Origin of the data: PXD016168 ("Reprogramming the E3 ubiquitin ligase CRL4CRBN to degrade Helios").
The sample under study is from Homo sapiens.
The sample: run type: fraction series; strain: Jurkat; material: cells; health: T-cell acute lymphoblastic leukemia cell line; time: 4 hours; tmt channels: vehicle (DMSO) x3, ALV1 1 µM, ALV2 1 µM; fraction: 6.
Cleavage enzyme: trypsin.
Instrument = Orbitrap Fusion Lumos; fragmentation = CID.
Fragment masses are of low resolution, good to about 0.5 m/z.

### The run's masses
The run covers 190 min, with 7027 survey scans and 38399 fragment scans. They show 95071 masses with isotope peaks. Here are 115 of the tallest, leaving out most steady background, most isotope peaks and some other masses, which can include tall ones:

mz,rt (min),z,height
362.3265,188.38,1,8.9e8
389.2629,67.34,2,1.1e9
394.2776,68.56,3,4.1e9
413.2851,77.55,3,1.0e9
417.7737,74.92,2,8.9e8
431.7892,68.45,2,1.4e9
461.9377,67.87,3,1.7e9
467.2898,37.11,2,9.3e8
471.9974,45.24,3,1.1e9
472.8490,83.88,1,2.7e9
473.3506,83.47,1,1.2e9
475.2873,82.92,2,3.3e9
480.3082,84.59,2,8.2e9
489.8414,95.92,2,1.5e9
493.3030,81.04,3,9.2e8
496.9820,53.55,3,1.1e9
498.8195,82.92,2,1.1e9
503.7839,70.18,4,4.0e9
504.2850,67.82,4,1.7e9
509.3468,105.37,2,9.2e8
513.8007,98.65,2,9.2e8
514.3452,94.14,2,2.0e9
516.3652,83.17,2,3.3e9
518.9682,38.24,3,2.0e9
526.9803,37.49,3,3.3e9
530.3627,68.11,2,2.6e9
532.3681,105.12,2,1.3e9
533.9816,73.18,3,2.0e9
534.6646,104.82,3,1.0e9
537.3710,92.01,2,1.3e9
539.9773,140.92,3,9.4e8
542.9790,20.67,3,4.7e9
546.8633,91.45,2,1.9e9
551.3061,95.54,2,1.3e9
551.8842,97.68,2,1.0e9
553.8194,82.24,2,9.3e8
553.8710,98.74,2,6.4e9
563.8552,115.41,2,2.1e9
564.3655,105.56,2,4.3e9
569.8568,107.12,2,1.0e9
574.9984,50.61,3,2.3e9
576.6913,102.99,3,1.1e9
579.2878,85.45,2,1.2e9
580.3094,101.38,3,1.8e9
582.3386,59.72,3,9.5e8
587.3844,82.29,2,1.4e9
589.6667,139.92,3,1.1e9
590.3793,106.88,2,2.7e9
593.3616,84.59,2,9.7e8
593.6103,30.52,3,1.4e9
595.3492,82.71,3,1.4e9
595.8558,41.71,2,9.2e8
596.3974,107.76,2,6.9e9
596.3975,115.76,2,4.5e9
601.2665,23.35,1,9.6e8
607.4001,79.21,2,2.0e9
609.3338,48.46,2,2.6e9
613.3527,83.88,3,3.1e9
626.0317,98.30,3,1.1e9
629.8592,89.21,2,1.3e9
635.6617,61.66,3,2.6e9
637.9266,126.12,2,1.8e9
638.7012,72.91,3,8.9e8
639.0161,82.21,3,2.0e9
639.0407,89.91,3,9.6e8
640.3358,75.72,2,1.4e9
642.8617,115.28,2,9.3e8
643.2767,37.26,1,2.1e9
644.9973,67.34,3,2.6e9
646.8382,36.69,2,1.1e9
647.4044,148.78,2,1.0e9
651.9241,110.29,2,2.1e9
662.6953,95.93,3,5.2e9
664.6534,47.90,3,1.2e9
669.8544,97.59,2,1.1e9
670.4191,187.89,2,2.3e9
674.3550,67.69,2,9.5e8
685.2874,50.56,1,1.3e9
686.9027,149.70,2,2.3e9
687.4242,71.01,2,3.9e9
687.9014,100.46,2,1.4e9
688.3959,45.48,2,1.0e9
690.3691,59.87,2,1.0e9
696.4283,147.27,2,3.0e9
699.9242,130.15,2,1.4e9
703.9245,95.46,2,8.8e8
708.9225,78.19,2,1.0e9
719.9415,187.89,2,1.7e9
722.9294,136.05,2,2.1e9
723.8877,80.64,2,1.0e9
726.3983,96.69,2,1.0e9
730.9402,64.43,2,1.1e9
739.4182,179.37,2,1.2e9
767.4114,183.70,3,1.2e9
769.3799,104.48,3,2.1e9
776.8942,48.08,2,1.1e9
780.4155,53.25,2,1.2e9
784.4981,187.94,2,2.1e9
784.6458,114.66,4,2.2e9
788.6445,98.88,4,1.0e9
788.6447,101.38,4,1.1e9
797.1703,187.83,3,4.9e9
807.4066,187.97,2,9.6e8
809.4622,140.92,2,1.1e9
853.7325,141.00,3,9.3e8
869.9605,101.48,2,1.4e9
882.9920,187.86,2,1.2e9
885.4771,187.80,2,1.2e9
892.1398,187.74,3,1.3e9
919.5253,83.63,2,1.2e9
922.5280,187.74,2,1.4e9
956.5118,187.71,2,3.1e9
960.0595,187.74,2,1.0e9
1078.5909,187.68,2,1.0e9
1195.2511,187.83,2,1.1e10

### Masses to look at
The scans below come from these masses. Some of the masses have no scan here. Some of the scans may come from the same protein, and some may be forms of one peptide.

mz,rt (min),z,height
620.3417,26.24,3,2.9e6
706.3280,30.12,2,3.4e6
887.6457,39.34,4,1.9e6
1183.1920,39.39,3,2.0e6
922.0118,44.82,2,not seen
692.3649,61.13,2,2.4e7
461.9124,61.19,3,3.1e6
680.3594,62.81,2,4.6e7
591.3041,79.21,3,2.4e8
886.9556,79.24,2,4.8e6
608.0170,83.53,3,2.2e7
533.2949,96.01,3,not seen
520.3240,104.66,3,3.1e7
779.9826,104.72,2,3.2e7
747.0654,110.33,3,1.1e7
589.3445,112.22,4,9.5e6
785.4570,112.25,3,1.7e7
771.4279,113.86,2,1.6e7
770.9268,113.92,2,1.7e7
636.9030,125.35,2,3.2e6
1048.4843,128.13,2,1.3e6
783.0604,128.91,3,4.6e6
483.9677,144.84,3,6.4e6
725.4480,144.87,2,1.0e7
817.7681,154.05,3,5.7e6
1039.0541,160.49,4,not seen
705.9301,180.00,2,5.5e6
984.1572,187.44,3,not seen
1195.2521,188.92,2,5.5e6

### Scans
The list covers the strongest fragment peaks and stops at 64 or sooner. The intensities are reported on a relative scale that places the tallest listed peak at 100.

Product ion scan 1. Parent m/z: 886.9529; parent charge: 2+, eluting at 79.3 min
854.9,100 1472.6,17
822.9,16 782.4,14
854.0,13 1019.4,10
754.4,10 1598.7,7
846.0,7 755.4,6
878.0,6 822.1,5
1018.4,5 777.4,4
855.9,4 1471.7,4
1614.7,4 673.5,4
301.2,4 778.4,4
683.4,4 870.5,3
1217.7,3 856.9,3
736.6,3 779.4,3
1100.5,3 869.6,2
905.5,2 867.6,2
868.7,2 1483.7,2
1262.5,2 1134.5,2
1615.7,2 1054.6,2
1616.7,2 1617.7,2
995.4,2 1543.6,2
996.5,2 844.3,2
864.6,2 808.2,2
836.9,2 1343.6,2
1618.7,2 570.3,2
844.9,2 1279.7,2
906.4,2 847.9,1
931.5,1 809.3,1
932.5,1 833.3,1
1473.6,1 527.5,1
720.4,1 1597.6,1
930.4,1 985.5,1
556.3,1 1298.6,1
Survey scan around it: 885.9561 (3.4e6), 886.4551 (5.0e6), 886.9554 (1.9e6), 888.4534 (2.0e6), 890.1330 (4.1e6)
Explained peaks:
ion	m/z
y6	905.5
y7 +I	1018.4
y9 +Q[+0.9840]D	1262.5
y11 +PI	1472.6
b1 +[+229.1629]-A	301.2
b5	755.4
b7 +IW	1054.6
b8 +Y	1217.7
b10 +HE	1483.7
b11 +D	1598.7
precursor-H2O++	878.0
y6 iso1	906.4
y11 iso1	1473.6
ID: [+229.1629]-APIQ[+0.9840]DIWYHEDR
Match confidence: tentative, 40%

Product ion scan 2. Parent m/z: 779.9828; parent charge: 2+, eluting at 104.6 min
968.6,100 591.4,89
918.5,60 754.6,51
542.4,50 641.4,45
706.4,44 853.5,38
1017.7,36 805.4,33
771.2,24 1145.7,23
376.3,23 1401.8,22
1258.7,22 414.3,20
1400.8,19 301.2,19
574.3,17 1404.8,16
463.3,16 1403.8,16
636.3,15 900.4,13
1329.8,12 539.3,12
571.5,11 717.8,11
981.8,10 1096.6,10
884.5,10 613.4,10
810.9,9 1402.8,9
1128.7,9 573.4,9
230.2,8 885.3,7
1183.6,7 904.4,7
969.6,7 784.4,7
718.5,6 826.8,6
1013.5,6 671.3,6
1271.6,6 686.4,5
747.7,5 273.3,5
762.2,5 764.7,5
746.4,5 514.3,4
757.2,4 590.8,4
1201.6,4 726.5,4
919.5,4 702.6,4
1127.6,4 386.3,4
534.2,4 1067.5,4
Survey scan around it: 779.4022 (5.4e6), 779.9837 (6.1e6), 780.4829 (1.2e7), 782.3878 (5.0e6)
Explained peaks:
ion	m/z
y1 +K[+229.1629]	376.3
y2 +S	463.3
y3 +Q	591.4
y4 +D	706.4
y5 +V	805.4
y6 +L	918.5
y7 +V	1017.7
y8 +Q	1145.7
y9 +L	1258.7
b1 +[+229.1629]-A	301.2
b2 +L	414.3
b3 +Q	542.4
b4 +V	641.4
b5 +L	754.6
b6 +V	853.5
b7 +D	968.6
b8 +Q	1096.6
b9 +S	1183.6
y3-NH3	574.3
y8-H2O	1127.6
y8-NH3	1128.7
a1	273.3
a2	386.3
a3	514.3
a4	613.4
a5	726.5
y3-H2O or y8++	573.4
precursor-H2O++	771.2
y6 iso1	919.5
b7 iso1	969.6
ID: [+229.1629]-ALQVLVDQSK[+229.1629]
Match confidence: firm, 99%

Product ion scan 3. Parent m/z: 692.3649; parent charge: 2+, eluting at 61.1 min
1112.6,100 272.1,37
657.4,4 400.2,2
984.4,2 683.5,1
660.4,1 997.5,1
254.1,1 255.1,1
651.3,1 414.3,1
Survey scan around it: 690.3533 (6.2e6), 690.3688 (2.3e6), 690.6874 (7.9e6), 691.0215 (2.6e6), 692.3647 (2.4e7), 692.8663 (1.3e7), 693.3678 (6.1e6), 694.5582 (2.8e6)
Explained peaks:
ion	m/z
y2 +PR	272.1
y8	984.4
b2 +[+229.1629]-GL	400.2
b7	997.5
b8 +D	1112.6
y2-H2O	254.1
ID: [+229.1629]-GLPWQGEDPR
Match confidence: good, 90%

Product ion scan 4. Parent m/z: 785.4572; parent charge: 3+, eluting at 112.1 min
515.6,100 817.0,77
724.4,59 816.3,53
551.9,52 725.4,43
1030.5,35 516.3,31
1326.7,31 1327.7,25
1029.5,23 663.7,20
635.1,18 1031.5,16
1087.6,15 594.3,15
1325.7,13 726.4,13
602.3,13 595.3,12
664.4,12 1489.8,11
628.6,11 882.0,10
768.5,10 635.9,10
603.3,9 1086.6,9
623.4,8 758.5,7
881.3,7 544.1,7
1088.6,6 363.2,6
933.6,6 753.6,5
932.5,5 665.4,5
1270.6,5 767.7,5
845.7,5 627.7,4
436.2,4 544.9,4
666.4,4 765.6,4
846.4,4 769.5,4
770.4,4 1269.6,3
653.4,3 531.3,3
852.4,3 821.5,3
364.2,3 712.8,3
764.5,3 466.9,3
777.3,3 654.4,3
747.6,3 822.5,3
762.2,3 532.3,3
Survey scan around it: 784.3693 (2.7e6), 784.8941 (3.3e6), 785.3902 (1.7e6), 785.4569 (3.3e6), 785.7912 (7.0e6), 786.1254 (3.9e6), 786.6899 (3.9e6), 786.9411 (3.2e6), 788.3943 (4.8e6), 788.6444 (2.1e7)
Explained peaks:
ion	m/z
y6	594.3
y8 +VA	764.5
y10 +PA	932.5
y10++	466.9
y11 +P	1029.5
y11++	515.6
y14++ +PAA	635.1
y17++ +PPA	767.7
y18++ +P	816.3
b5	653.4
b6 +A	724.4
b7 +P	821.5
b10 +PPA	1086.6
b13 +PAA	1325.7
b13++	663.7
b17++	845.7
ID: [+229.1629]-AAPLAAPPPAPAAPPAVAPPAGPR
Match confidence: good, 90%

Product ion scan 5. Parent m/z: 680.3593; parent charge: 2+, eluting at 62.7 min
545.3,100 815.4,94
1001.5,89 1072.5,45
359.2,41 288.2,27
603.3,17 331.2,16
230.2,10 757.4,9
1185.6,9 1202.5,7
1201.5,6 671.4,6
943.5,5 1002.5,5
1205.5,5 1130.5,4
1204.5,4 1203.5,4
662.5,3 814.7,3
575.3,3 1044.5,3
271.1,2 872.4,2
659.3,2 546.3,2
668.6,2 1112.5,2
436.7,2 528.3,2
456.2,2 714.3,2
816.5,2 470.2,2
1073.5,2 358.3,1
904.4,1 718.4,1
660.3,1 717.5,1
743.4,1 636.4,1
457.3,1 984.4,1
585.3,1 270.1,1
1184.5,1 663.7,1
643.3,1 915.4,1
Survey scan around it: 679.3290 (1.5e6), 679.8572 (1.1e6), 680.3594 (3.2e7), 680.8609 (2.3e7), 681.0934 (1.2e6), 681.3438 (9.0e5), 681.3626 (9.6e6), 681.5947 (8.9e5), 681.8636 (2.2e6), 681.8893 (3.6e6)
Explained peaks:
ion	m/z
y2 +LR	288.2
y5 +GAE	545.3
y7 +PD	757.4
y9 +PF	1001.5
b1 +[+229.1629]-E	359.2
b3 +PF	603.3
b5 +PD	815.4
b6 +G	872.4
b7 +A	943.5
b8 +E	1072.5
b9 +L	1185.6
y2-NH3	271.1
a1	331.2
a3	575.3
a8	1044.5
precursor-H2O++	671.4
y5 iso1	546.3
b5 iso1	816.5
y9 iso1	1002.5
b8 iso1	1073.5
ID: [+229.1629]-EPFPDGAELR
Match confidence: firm, 99%

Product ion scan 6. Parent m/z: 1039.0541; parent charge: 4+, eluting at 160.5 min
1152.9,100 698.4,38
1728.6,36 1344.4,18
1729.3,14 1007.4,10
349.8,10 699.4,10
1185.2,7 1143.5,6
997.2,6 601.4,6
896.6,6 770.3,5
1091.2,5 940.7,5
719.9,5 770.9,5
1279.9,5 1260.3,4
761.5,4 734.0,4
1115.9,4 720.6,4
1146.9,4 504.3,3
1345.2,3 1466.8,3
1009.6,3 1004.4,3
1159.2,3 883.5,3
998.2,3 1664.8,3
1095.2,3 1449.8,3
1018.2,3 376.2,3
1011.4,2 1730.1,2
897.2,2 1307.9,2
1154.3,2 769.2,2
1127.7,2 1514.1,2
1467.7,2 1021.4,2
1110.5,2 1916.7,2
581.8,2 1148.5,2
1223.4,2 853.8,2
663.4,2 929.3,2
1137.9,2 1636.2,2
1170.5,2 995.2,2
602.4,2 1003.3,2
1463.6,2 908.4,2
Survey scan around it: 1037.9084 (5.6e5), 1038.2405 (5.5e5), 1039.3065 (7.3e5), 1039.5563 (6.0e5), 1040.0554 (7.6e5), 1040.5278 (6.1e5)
Explained peaks:
ion	m/z
y1 +K[+229.1629]	376.2
y3 +GA	504.3
y4 +P	601.4
y5 +P	698.4
y5++	349.8
y7 +GQ	883.5
y9 +ED	1127.7
y12 +PLE	1466.8
y12++	734.0
y31+++	1143.5
b10++	719.9
b11++ +T	770.3
b15++	940.7
b16++ +L	997.2
b18++ +PV	1095.2
b19++ +Q	1159.2
b22++ +GAL	1279.9
b23++ +E	1344.4
b26++ +PLE	1514.1
b30++	1728.6
b30+++	1152.9
y4 iso1	602.4
y5 iso1	699.4
y12 iso1	1467.7
ID: [+229.1629]-RPDQIHSVYITPGADLPVQGALEPLEEDGQPPGAK[+229.1629]
Match confidence: firm, 99%

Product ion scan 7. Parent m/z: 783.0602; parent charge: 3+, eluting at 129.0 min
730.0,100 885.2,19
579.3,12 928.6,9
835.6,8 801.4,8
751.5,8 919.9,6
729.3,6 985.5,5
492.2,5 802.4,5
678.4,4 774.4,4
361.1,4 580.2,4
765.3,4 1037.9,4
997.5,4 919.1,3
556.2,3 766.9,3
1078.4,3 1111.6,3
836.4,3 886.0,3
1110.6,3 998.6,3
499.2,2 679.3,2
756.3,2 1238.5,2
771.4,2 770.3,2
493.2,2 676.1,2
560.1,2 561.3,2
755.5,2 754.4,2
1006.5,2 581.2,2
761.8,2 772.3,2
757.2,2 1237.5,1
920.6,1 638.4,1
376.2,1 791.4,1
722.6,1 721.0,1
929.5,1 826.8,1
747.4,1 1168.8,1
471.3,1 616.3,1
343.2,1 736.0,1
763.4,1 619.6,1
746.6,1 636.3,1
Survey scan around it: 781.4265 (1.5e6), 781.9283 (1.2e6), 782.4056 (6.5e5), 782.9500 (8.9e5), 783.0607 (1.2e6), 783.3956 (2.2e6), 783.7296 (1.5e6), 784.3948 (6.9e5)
Explained peaks:
ion	m/z
y3 +SVR	361.1
y4 +M	492.2
y5 +S	579.3
y6 +V	678.4
b6	801.4
b8 +PV	997.5
b9 +L	1110.6
b14++	835.6
b15++ +V	885.2
b16++ +S	928.6
y4 iso1	493.2
y5 iso1	580.2
y6 iso1	679.3
b6 iso1	802.4
b8 iso1	998.6
ID: [+229.1629]-EAGENAPVLSDDELVSMSVR
Match confidence: firm, 99%

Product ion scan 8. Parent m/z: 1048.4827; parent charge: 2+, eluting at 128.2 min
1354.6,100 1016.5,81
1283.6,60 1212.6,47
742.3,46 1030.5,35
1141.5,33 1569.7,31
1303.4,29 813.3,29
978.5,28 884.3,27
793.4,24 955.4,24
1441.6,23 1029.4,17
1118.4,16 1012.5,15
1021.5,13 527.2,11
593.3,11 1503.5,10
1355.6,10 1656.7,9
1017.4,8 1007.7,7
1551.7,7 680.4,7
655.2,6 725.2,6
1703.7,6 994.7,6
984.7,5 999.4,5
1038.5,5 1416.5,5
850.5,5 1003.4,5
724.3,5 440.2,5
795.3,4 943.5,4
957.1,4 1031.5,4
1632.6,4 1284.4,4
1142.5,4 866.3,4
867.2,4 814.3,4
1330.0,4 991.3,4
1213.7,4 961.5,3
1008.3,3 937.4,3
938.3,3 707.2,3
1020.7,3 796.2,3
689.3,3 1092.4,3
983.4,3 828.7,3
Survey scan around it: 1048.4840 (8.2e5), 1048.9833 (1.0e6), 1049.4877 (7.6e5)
Explained peaks:
ion	m/z
y3 +C[+57.0215]NF	440.2
y4 +S	527.2
y5 +Q	655.2
y6 +S	742.3
y7 +A	813.3
y8 +A	884.3
y9 +A	955.4
y10 +Y	1118.4
y12 +GQ	1303.4
y13 +L	1416.5
y14 +S	1503.5
y15 +E	1632.6
y16 +A	1703.7
b3 +[+229.1629]-YAE	593.3
b4 +S	680.4
b5 +L	793.4
b6 +G	850.5
b7 +Q	978.5
b8 +Y	1141.5
b9 +A	1212.6
b10 +A	1283.6
b11 +A	1354.6
b12 +S	1441.6
b13 +Q	1569.7
b14 +S	1656.7
y6-H2O	724.3
y6-NH3	725.2
y7-H2O	795.3
y8-H2O	866.3
y9-H2O	937.4
b7-NH3	961.5
b13-H2O	1551.7
y7 iso1	814.3
b8 iso1	1142.5
b9 iso1	1213.7
b10 iso1	1284.4
b11 iso1	1355.6
ID: [+229.1629]-YAESLGQYAAASQSC[+57.0215]NF
Match confidence: firm, 99%

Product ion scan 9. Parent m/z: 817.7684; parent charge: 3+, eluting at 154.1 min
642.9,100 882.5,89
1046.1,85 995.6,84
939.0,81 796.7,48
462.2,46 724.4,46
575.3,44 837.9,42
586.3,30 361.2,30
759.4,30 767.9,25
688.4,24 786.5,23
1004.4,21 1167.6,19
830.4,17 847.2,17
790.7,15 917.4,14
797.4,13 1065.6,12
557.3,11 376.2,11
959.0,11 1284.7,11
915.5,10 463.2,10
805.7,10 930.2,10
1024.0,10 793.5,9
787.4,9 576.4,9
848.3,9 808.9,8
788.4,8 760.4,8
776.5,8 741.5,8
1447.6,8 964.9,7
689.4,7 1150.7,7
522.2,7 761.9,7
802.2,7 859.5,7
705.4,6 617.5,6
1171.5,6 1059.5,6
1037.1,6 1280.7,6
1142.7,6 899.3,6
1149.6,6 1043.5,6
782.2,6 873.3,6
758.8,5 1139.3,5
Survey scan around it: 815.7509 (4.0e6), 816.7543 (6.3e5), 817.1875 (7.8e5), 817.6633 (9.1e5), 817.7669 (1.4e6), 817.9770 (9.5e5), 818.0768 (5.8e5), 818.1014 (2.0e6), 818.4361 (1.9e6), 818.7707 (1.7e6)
Explained peaks:
ion	m/z
y4	462.2
y5 +L	575.3
y6 +L	688.4
y7 +A	759.4
y8 +A	830.4
y9 +S	917.4
y10 +S	1004.4
y11 +Y	1167.6
y12 +L	1280.7
y13++ +Q	705.4
b6	915.5
b7 +Q	1043.5
b7++	522.2
b8 +Q	1171.5
b8++	586.3
b9 +L	1284.7
b9++	642.9
b10 +Y	1447.6
b10++	724.4
b11++ +S	767.9
b13++ +SA	847.2
b14++ +A	882.5
b15++ +L	939.0
b16++ +L	995.6
b19++ +TGE	1139.3
y5-H2O	557.3
y7-H2O	741.5
y11-H2O	1149.6
b11-H2O++	758.8
b13-H2O++	837.9
b14-H2O++	873.3
b15-H2O++	930.2
b18-H2O++	1065.6
y3 or b1	361.2
y19++ or b17++	1046.1
y4 iso1	463.2
y5 iso1	576.4
y6 iso1	689.4
y7 iso1	760.4
ID: [+229.1629]-MLGQQQQQLYSSAALLTGER
Match confidence: firm, 99%

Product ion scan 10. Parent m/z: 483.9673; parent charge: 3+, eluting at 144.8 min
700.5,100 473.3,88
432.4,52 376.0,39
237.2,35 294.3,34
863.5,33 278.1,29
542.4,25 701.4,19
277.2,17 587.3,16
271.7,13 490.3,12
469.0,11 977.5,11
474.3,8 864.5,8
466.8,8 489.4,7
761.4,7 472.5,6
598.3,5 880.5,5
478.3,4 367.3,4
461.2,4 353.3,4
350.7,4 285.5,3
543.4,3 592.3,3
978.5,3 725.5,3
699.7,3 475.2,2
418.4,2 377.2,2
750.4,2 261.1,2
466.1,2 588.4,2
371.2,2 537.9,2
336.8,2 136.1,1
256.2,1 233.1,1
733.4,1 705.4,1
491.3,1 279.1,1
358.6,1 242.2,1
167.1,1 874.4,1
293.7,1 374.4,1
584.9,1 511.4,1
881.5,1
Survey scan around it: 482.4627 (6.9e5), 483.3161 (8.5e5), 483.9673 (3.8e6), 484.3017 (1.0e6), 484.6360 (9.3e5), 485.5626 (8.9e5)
Explained peaks:
ion	m/z
y2 +PK[+229.1629]	473.3
y2++	237.2
y4 +YN	750.4
y4++	376.0
b1 +[+229.1629]-F	377.2
b2 +L	490.3
b4 +PI	700.5
b4++	350.7
b6 +YN	977.5
b6++	489.4
y3++ or b3++	294.3
y5++ or b5++	432.4
y3 or b3	587.3
y5 or b5	863.5
y2 iso1	474.3
b2 iso1	491.3
b4 iso1	701.4
b6 iso1	978.5
ID: [+229.1629]-FLPIYNPK[+229.1629]
Match confidence: firm, 99%

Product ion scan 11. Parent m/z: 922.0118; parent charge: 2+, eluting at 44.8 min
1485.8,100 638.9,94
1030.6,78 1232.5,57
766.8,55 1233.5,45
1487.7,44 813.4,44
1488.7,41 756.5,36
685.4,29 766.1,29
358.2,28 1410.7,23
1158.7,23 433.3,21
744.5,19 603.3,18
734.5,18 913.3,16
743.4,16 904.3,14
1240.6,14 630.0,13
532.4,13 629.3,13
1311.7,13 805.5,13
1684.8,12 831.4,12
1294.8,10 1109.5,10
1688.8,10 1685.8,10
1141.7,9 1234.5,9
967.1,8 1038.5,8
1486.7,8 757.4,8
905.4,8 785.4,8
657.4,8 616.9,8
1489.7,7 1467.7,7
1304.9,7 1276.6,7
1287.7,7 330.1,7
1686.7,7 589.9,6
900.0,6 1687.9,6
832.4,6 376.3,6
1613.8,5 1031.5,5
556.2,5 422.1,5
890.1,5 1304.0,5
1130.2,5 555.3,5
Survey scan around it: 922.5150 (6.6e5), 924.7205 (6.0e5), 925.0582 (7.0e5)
Explained peaks:
ion	m/z
y1 +K[+229.1629]	376.3
y2 +G	433.3
y3 +V	532.4
y4 +A	603.3
y5 +M	734.5
y6 +A	805.5
y8 +PQ	1030.6
y9 +Q	1158.7
y10 +E	1287.7
y12 +PT	1485.8
y12++	743.4
b1 +[+229.1629]-Q	358.2
b3 +PT	556.2
b4 +E	685.4
b5 +Q	813.4
b7 +PQ	1038.5
b8 +A	1109.5
b9 +M	1240.6
b10 +A	1311.7
b11 +V	1410.7
b12 +G	1467.7
y9-NH3	1141.7
a1	330.1
a4	657.4
a5	785.4
precursor-H2O++	913.3
y8 iso1	1031.5
y12 iso1	1486.7
ID: [+229.1629]-QPTEQPQAMAVGK[+229.1629]
Match confidence: firm, 99%

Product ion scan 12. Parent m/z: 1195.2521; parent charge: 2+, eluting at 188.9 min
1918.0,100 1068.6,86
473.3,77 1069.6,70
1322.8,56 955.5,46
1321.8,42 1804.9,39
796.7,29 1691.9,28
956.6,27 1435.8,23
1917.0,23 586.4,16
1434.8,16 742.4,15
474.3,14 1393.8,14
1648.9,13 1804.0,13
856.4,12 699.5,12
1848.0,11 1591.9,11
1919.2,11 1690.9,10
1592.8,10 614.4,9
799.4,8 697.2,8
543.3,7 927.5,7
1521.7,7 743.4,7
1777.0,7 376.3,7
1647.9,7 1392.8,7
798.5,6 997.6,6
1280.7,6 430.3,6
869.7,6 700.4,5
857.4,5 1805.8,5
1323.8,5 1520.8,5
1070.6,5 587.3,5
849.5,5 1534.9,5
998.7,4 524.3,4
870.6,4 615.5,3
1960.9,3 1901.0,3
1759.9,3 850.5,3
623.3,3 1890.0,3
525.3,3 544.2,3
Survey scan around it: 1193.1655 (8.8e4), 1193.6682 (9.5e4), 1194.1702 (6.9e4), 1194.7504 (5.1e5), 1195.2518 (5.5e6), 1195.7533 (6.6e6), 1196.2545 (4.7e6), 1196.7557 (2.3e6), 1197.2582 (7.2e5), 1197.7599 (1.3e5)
Explained peaks:
ion	m/z
y1 +K[+229.1629]	376.3
y2 +P	473.3
y3 +L	586.4
y4 +L	699.5
y5 +V	798.5
y6 +A	869.7
y7 +Q	997.6
y10 +PNI	1321.8
y11 +L	1434.8
y14 +GGV	1647.9
b2 +[+229.1629]-VT	430.3
b3 +I	543.3
b4 +A	614.4
b5 +Q	742.4
b6 +G	799.4
b7 +G	856.4
b8 +V	955.5
b9 +L	1068.6
b12 +PNI	1392.8
b13 +Q	1520.8
b14 +A	1591.9
b15 +V	1690.9
b16 +L	1804.0
b17 +L	1917.0
a8	927.5
y2 iso1	474.3
b3 iso1	544.2
y3 iso1	587.3
b4 iso1	615.5
y4 iso1	700.4
b5 iso1	743.4
b7 iso1	857.4
y6 iso1	870.6
b8 iso1	956.6
y7 iso1	998.7
b9 iso1	1069.6
b14 iso1	1592.8
ID: [+229.1629]-VTIAQGGVLPNIQAVLLPK[+229.1629]
Match confidence: firm, 99%

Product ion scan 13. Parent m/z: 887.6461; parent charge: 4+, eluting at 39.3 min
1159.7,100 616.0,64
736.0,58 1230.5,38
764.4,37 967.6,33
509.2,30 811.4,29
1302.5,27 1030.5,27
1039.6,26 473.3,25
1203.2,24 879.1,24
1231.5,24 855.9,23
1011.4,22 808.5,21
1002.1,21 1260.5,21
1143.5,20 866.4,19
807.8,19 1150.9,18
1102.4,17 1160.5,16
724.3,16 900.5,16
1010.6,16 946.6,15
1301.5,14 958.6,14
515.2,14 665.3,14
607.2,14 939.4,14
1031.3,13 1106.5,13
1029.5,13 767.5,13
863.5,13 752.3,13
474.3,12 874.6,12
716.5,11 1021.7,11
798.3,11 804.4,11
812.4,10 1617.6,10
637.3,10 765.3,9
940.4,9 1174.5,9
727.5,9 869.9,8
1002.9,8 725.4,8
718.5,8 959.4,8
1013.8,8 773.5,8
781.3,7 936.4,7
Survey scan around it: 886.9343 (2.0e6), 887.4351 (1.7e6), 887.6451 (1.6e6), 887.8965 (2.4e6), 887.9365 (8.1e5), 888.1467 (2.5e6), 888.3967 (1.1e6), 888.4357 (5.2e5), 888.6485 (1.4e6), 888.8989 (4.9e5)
Explained peaks:
ion	m/z
y5	509.2
y6 +Q	637.3
y7 +S	724.3
y8 +S	811.4
y9 +Q	939.4
y10 +Y	1102.4
y14++	736.0
y15++ +G	764.4
y16++ +S	807.8
y18++ +NY	946.6
y19++ +Q	1010.6
y23++	1159.7
y24++ +S	1203.2
y25++ +N	1260.5
b4	665.3
b5 +S	752.3
b6 +N	866.4
b7 +Y	1029.5
b8 +N	1143.5
b9 +S	1230.5
b9++	616.0
b16++	967.6
b16-H2O++	958.6
b17-H2O++ or y19-NH3++	1002.1
b17++ or b7-H2O	1011.4
y7 iso1	725.4
y8 iso1	812.4
y9 iso1	940.4
b9 iso1	1231.5
ID: [+229.1629]-GYSQSNYNSPGSGQNYSGPPSSYQSSQGGYGR
Match confidence: firm, 99%

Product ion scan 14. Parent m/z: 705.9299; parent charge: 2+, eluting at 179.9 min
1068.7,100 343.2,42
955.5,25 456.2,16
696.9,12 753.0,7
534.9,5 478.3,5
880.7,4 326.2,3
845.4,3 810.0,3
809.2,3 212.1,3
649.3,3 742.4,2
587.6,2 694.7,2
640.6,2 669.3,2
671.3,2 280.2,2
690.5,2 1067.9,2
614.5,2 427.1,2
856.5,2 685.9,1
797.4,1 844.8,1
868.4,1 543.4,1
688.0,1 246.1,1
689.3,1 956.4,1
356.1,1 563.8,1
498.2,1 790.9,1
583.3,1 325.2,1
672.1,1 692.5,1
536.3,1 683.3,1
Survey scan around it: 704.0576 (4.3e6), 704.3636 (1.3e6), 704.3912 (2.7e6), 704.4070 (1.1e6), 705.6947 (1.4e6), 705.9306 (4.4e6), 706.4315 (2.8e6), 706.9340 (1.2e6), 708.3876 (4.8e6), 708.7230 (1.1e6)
Against scan 12, this peptide measures about 978.64 Da lighter. Recurring here: that scan's b5, b8 and b9. Shifted by that mass: that scan's y10 to 343.2 (y3 here), y11 to 456.2 (y4 here), y14 to 669.3 (y7 here).
Explained peaks:
ion	m/z
y2 +NI	246.1
y3 +P	343.2
y4 +L	456.2
y7 +GGV	669.3
b5	742.4
b8 +GGV	955.5
b9 +L	1068.7
y3-NH3	326.2
precursor-H2O++	696.9
b8 iso1	956.4
ID: [+229.1629]-VTIAQGGVLPNI
Match confidence: firm, 99%

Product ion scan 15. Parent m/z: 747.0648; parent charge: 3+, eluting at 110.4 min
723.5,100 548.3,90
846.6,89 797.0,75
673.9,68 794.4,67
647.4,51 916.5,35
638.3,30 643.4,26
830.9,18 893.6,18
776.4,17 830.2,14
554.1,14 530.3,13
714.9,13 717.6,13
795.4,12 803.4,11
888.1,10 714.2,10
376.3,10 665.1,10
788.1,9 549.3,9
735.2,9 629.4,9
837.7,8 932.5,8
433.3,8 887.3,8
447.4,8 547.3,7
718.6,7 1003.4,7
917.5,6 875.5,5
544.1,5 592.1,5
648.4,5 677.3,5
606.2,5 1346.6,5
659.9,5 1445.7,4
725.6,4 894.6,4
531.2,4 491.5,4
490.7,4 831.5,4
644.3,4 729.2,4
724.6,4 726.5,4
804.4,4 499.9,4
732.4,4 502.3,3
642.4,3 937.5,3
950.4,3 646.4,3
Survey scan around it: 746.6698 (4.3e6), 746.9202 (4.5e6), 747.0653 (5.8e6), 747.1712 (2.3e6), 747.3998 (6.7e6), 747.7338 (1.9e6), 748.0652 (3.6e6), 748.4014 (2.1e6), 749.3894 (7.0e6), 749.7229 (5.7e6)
Explained peaks:
ion	m/z
y1 +K[+229.1629]	376.3
y2 +G	433.3
y3 +N[+0.9840]	548.3
y4 +V	647.4
y5 +F	794.4
y6 +V	893.6
y6++	447.4
b4	643.4
b5 +C[+57.0215]	803.4
b6 +I	916.5
b7 +S	1003.4
b10++ +TNG	638.3
b11 +A	1346.6
b11++	673.9
b12 +V	1445.7
b12++	723.5
b13++ +F	797.0
b14++ +V	846.6
b16++ +N[+0.9840]G	932.5
y3-H2O	530.3
y5-H2O	776.4
b11-H2O++	665.1
b13-H2O++	788.1
b14-H2O++	837.7
y4-H2O or b10-H2O++	629.4
y3 iso1	549.3
b4 iso1	644.3
y4 iso1	648.4
y5 iso1	795.4
b5 iso1	804.4
y6 iso1	894.6
b6 iso1	917.5
ID: [+229.1629]-DQAVC[+57.0215]ISTNGAVFVN[+0.9840]GK[+229.1629]
Match confidence: firm, 99%

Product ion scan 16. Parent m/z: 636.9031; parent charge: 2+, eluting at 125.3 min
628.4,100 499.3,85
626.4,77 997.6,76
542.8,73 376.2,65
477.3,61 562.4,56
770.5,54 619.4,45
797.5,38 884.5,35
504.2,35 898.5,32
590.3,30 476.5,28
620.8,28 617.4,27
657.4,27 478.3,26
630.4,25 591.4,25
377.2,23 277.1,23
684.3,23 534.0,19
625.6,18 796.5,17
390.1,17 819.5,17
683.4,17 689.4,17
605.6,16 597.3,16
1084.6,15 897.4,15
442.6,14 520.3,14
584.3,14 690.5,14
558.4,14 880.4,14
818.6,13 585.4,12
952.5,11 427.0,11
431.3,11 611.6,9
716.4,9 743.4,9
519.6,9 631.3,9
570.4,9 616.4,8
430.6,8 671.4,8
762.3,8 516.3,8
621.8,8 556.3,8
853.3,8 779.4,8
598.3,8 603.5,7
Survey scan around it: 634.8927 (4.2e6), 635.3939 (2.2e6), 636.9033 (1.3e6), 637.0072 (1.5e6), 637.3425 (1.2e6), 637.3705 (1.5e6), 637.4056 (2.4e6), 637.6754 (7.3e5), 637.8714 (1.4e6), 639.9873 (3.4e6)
Explained peaks:
ion	m/z
y1 +K[+229.1629]	376.2
y2 +T	477.3
y3 +L	590.3
y4 +V	689.4
y5 +E	818.6
b5	584.3
b6 +V	683.4
b7 +L	796.5
b8 +T	897.4
b7-NH3	779.4
a5	556.3
y1 iso1	377.2
y2 iso1	478.3
ID: EILVEVLTK[+229.1629]
Match confidence: firm, 99%

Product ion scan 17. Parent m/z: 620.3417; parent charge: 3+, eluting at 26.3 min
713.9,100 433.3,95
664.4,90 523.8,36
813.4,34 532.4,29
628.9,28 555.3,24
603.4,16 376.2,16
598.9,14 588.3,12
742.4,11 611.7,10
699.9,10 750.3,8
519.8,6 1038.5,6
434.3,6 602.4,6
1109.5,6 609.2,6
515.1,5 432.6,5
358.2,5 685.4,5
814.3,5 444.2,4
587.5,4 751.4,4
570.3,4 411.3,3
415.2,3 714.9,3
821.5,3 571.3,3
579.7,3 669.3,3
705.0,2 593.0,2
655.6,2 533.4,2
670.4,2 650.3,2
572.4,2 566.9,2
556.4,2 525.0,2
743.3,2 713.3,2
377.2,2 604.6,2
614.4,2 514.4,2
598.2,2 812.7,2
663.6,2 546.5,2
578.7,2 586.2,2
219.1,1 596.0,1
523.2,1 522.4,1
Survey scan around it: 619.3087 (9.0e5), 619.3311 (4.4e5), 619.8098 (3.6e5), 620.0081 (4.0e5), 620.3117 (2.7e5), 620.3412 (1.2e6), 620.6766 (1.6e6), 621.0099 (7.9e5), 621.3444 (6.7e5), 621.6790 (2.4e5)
Compared with scan 11, this peptide measures about 15.99 Da heavier. Shared peaks include scan 11's b4, b5, b7, b8, y1, y2, y3 and y4. Moved by the same mass: that scan's y5 to 750.3, y6 to 821.5.
Explained peaks:
ion	m/z
y1 +K[+229.1629]	376.2
y2 +G	433.3
y3 +V	532.4
y4 +A	603.4
y5 +M[+15.9949]	750.3
y6 +A	821.5
y6++	411.3
y8++ +PQ	523.8
b1 +[+229.1629]-Q	358.2
b4 +PTE	685.4
b5 +Q	813.4
b7 +PQ	1038.5
b7++	519.8
b8 +A	1109.5
b8++	555.3
b9++ +M[+15.9949]	628.9
b10++ +A	664.4
b11++ +V	713.9
y2-H2O	415.2
b11-H2O++	705.0
b12++ or y12-H2O++	742.4
y1 iso1	377.2
y2 iso1	434.3
y3 iso1	533.4
y4 iso1	604.6
b5 iso1	814.3
ID: [+229.1629]-QPTEQPQAM[+15.9949]AVGK[+229.1629]
Match confidence: firm, 99%

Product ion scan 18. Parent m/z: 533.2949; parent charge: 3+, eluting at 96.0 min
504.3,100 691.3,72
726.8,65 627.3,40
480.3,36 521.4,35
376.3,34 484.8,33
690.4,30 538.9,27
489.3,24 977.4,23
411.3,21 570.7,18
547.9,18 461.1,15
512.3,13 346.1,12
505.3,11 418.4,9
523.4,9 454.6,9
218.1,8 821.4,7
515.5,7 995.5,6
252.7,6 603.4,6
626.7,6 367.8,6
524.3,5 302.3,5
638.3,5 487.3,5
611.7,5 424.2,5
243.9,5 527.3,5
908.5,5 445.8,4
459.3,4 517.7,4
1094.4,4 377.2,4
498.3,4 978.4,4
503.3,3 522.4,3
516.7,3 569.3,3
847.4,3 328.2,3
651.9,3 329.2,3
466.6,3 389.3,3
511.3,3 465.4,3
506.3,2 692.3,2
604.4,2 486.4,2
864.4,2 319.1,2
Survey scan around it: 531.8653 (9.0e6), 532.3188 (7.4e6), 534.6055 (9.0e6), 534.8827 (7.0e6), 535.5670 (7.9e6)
Explained peaks:
ion	m/z
y1 +K[+229.1629]	376.3
y2 +Q	504.3
y2++	252.7
y3++ +V	302.3
y5++ +SS	389.3
b5	821.4
b5++	411.3
b7 +SS	995.5
b7++	498.3
b8++ +V	547.9
y2-H2O	486.4
y2-NH3	487.3
b7-H2O	977.4
b7-H2O++	489.3
b8-H2O++	538.9
y4++ or b4++	346.1
b6++ or y6++	454.6
y4 or b4	690.4
y1 iso1	377.2
y2 iso1	505.3
b7-H2O iso1	978.4
ID: [+229.1629]-IESMMSSVQK[+229.1629]
Match confidence: firm, 99%

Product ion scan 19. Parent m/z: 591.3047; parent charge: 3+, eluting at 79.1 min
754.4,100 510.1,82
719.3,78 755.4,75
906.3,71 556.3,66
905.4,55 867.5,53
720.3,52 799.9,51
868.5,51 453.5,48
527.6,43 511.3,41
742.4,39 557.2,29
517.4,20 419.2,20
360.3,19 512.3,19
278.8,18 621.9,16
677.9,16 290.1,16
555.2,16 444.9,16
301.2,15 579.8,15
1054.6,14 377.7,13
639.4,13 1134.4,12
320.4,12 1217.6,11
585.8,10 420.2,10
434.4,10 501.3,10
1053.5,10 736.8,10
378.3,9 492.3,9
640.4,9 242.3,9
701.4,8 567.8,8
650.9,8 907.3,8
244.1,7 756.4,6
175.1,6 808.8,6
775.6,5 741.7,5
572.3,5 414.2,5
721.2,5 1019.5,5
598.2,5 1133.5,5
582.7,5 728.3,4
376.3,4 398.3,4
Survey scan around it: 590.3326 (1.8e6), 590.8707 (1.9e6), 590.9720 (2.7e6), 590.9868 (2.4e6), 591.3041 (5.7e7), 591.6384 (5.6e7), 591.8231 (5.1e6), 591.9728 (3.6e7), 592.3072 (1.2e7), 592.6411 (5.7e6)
Explained peaks:
ion	m/z
y1 +R	175.1
y2 +D	290.1
y3 +E	419.2
y4 +H	556.3
y4++	278.8
y5 +Y	719.3
y5++	360.3
y6 +W	905.4
y6++	453.5
y7++ +I	510.1
y8 +D	1133.5
y11++ +PIQ	736.8
b1 +[+229.1629]-A	301.2
b2 +P	398.3
b3 +I	511.3
b4 +Q	639.4
b4++	320.4
b5 +D	754.4
b5++	377.7
b6 +I	867.5
b6++	434.4
b7 +W	1053.5
b7++	527.6
b9++ +YH	677.9
b10++ +E	741.7
y5-H2O	701.4
b3 iso1	512.3
y4 iso1	557.2
ID: [+229.1629]-APIQDIWYHEDR
Match confidence: firm, 99%

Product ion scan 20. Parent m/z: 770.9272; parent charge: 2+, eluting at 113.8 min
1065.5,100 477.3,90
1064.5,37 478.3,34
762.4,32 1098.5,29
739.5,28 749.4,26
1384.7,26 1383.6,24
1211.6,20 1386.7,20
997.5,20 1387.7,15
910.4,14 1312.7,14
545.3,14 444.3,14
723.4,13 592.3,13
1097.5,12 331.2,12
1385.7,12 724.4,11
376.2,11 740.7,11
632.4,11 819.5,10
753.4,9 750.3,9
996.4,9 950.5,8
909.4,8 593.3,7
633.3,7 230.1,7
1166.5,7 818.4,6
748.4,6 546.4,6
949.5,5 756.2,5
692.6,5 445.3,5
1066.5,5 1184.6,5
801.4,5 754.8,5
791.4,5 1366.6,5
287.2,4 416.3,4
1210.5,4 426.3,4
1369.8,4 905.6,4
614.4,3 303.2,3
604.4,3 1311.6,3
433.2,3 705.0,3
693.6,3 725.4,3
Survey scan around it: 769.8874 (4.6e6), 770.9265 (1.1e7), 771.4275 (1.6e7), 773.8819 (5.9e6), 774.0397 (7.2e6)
Explained peaks:
ion	m/z
y1 +K[+229.1629]	376.2
y2 +T	477.3
y3 +D	592.3
y4 +M	723.4
y5 +W	909.4
y6 +S	996.4
y7 +T	1097.5
y8 +I	1210.5
b1 +[+229.1629]-T	331.2
b2 +I	444.3
b3 +T	545.3
b4 +S	632.4
b5 +W	818.4
b6 +M	949.5
b7 +D	1064.5
b2-H2O	426.3
b4-H2O	614.4
b5-NH3	801.4
a1	303.2
a2	416.3
a4	604.4
b2 iso1	445.3
y2 iso1	478.3
b3 iso1	546.4
ID: [+229.1629]-TITSWMDTK[+229.1629]
Match confidence: firm, 99%

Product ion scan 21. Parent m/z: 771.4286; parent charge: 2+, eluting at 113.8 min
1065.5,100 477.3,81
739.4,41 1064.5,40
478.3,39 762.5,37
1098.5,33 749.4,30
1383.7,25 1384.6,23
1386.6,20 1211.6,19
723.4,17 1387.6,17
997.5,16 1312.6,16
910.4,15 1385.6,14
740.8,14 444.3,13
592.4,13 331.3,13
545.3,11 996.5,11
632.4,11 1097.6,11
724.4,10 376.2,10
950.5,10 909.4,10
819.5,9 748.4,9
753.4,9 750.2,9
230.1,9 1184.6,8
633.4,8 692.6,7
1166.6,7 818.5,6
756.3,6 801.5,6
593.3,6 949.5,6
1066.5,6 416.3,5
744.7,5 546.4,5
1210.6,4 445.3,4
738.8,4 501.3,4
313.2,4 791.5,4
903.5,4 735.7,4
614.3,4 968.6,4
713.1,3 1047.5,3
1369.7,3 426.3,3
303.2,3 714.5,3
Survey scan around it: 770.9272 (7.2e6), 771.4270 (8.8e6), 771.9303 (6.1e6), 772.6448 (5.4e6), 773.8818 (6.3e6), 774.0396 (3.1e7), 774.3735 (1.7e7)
Explained peaks:
ion	m/z
y1 +K[+229.1629]	376.2
y2 +T	477.3
y3 +D	592.4
y4 +M	723.4
y5 +W	909.4
y6 +S	996.5
y7 +T	1097.6
y8 +I	1210.6
b1 +[+229.1629]-T	331.3
b2 +I	444.3
b3 +T	545.3
b4 +S	632.4
b5 +W	818.5
b6 +M	949.5
b7 +D	1064.5
b2-H2O	426.3
b4-H2O	614.3
b7-NH3	1047.5
a1	303.2
a2	416.3
b2 iso1	445.3
b3 iso1	546.4
y3 iso1	593.3
y4 iso1	724.4
ID: [+229.1629]-TITSWMDTK[+229.1629] via the M+1 peak
Match confidence: firm, 99%

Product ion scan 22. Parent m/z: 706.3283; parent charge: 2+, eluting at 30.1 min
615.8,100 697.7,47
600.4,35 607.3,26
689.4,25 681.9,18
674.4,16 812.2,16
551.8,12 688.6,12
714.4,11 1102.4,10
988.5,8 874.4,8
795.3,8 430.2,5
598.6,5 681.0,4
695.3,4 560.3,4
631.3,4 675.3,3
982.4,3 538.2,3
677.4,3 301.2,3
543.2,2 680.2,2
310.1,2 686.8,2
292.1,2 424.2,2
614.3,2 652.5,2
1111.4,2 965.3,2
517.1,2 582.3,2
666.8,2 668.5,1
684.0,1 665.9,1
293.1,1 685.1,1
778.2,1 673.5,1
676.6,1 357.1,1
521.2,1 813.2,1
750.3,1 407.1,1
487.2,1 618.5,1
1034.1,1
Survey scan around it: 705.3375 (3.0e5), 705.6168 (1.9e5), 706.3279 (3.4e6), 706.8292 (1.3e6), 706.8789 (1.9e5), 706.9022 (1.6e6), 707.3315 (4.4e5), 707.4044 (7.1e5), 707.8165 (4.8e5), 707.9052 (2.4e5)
Explained peaks:
ion	m/z
y2 +QY	310.1
y3 +N	424.2
y4 +N	538.2
y6 +NC[+57.0215]	812.2
y8 +GI	982.4
b1 +[+229.1629]-A	301.2
b2 +E	430.2
b4 +GI	600.4
b5 +N	714.4
b6 +C[+57.0215]	874.4
b7 +N	988.5
b8 +N	1102.4
y2-H2O	292.1
y5-H2O	680.2
y6-NH3	795.3
precursor-H2O++	697.7
y6 iso1	813.2
ID: [+229.1629]-AEGINC[+57.0215]NNQY
Match confidence: firm, 99%

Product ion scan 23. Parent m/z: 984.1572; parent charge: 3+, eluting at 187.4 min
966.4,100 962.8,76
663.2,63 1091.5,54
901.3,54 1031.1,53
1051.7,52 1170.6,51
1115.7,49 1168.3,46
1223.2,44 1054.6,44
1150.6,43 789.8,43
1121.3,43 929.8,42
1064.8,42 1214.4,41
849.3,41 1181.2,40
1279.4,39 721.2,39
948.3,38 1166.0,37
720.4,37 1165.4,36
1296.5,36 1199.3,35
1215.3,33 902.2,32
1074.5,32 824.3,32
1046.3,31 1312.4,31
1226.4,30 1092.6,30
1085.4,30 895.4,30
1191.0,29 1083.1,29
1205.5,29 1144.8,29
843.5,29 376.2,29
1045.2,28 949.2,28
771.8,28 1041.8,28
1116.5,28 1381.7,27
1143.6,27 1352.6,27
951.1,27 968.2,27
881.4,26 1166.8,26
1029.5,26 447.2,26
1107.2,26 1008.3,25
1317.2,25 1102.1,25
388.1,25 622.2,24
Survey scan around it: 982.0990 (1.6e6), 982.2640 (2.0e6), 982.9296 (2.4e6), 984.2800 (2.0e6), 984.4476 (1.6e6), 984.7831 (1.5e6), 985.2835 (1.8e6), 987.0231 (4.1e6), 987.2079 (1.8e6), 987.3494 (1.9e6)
Explained peaks:
ion	m/z
y5	622.2
y6 +V	721.2
y7 +Q	849.3
y10 +GML	1150.6
y14++	789.8
y19++	1054.6
b5	843.5
b7 +EG	1029.5
b14++	901.3
b15++ +G	929.8
b17++ +ML	1051.7
b18++ +Q	1115.7
b19++ +V	1165.4
b21++ +DF	1296.5
ID: [+229.1629]-LHVTYEGTIEENGQGMLQVDFANR
Match confidence: good, 85%

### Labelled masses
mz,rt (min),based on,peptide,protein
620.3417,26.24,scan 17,[+229.1629]-QPTEQPQAM[+15.9949]AVGK[+229.1629],MYO9B
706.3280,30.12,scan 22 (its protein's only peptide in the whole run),[+229.1629]-AEGINC[+57.0215]NNQY,CENPI (rests on one peptide)
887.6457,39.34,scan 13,[+229.1629]-GYSQSNYNSPGSGQNYSGPPSSYQSSQGGYGR,ILF3
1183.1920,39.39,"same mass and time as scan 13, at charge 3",[+229.1629]-GYSQSNYNSPGSGQNYSGPPSSYQSSQGGYGR,ILF3
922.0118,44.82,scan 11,[+229.1629]-QPTEQPQAMAVGK[+229.1629],MYO9B
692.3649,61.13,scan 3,[+229.1629]-GLPWQGEDPR,MYO9B
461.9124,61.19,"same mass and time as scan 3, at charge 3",[+229.1629]-GLPWQGEDPR,MYO9B
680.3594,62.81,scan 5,[+229.1629]-EPFPDGAELR,TRIM65
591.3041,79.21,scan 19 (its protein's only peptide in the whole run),[+229.1629]-APIQDIWYHEDR,MRPS23 (rests on one peptide)
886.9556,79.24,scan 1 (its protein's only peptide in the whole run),[+229.1629]-APIQ[+0.9840]DIWYHEDR (only a guess),"MRPS23, if the peptide is right (rests on one peptide)"
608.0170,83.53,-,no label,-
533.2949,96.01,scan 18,[+229.1629]-IESMMSSVQK[+229.1629],PARG
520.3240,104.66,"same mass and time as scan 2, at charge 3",[+229.1629]-ALQVLVDQSK[+229.1629],VPS39
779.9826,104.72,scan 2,[+229.1629]-ALQVLVDQSK[+229.1629],VPS39
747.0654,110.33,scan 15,[+229.1629]-DQAVC[+57.0215]ISTNGAVFVN[+0.9840]GK[+229.1629],CRLF3
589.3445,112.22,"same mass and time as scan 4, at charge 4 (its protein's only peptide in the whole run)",[+229.1629]-AAPLAAPPPAPAAPPAVAPPAGPR,SAMD1 (rests on one peptide)
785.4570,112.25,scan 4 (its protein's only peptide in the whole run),[+229.1629]-AAPLAAPPPAPAAPPAVAPPAGPR,SAMD1 (rests on one peptide)
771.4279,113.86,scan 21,[+229.1629]-TITSWMDTK[+229.1629] via the M+1 peak,PARG
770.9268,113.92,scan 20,[+229.1629]-TITSWMDTK[+229.1629],PARG
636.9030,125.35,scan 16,EILVEVLTK[+229.1629],MYO9B
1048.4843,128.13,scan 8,[+229.1629]-YAESLGQYAAASQSC[+57.0215]NF,NAA25
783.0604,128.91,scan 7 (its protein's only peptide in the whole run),[+229.1629]-EAGENAPVLSDDELVSMSVR,MAFK (rests on one peptide)
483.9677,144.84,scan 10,[+229.1629]-FLPIYNPK[+229.1629],MYO9B (or a close relative)
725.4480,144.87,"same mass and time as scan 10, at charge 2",[+229.1629]-FLPIYNPK[+229.1629],MYO9B (or a close relative)
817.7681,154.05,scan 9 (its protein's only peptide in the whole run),[+229.1629]-MLGQQQQQLYSSAALLTGER,ING2 (rests on one peptide)
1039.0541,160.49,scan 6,[+229.1629]-RPDQIHSVYITPGADLPVQGALEPLEEDGQPPGAK[+229.1629],MYO9B
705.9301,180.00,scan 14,[+229.1629]-VTIAQGGVLPNI,H2AC4 (or a close relative)
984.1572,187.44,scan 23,[+229.1629]-LHVTYEGTIEENGQGMLQVDFANR,PARG
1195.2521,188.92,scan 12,[+229.1629]-VTIAQGGVLPNIQAVLLPK[+229.1629],H2AC4 (or a close relative)

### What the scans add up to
- Scans 3, 6, 10, 11, 16 and 17: 5 peptides of Unconventional myosin-IXb (MYO9B, Q13459). These scans cover residues 191-198, 447-455, 752-761, 1217-1229 and 2103-2137 of its 2157 residues. 1 of the peptides could also come from a close relative.
- Scans 12 and 14: 2 peptides of Histone H2A type 1-B/E (H2AC4, P04908). These scans cover residues 101-119 of its 130 residues. Each could also come from a close relative.
- Scans 18, 20, 21 and 23: 3 peptides of Poly(ADP-ribose) glycohydrolase (PARG, Q86W56). These scans cover residues 78-86, 106-115 and 718-741 of its 976 residues.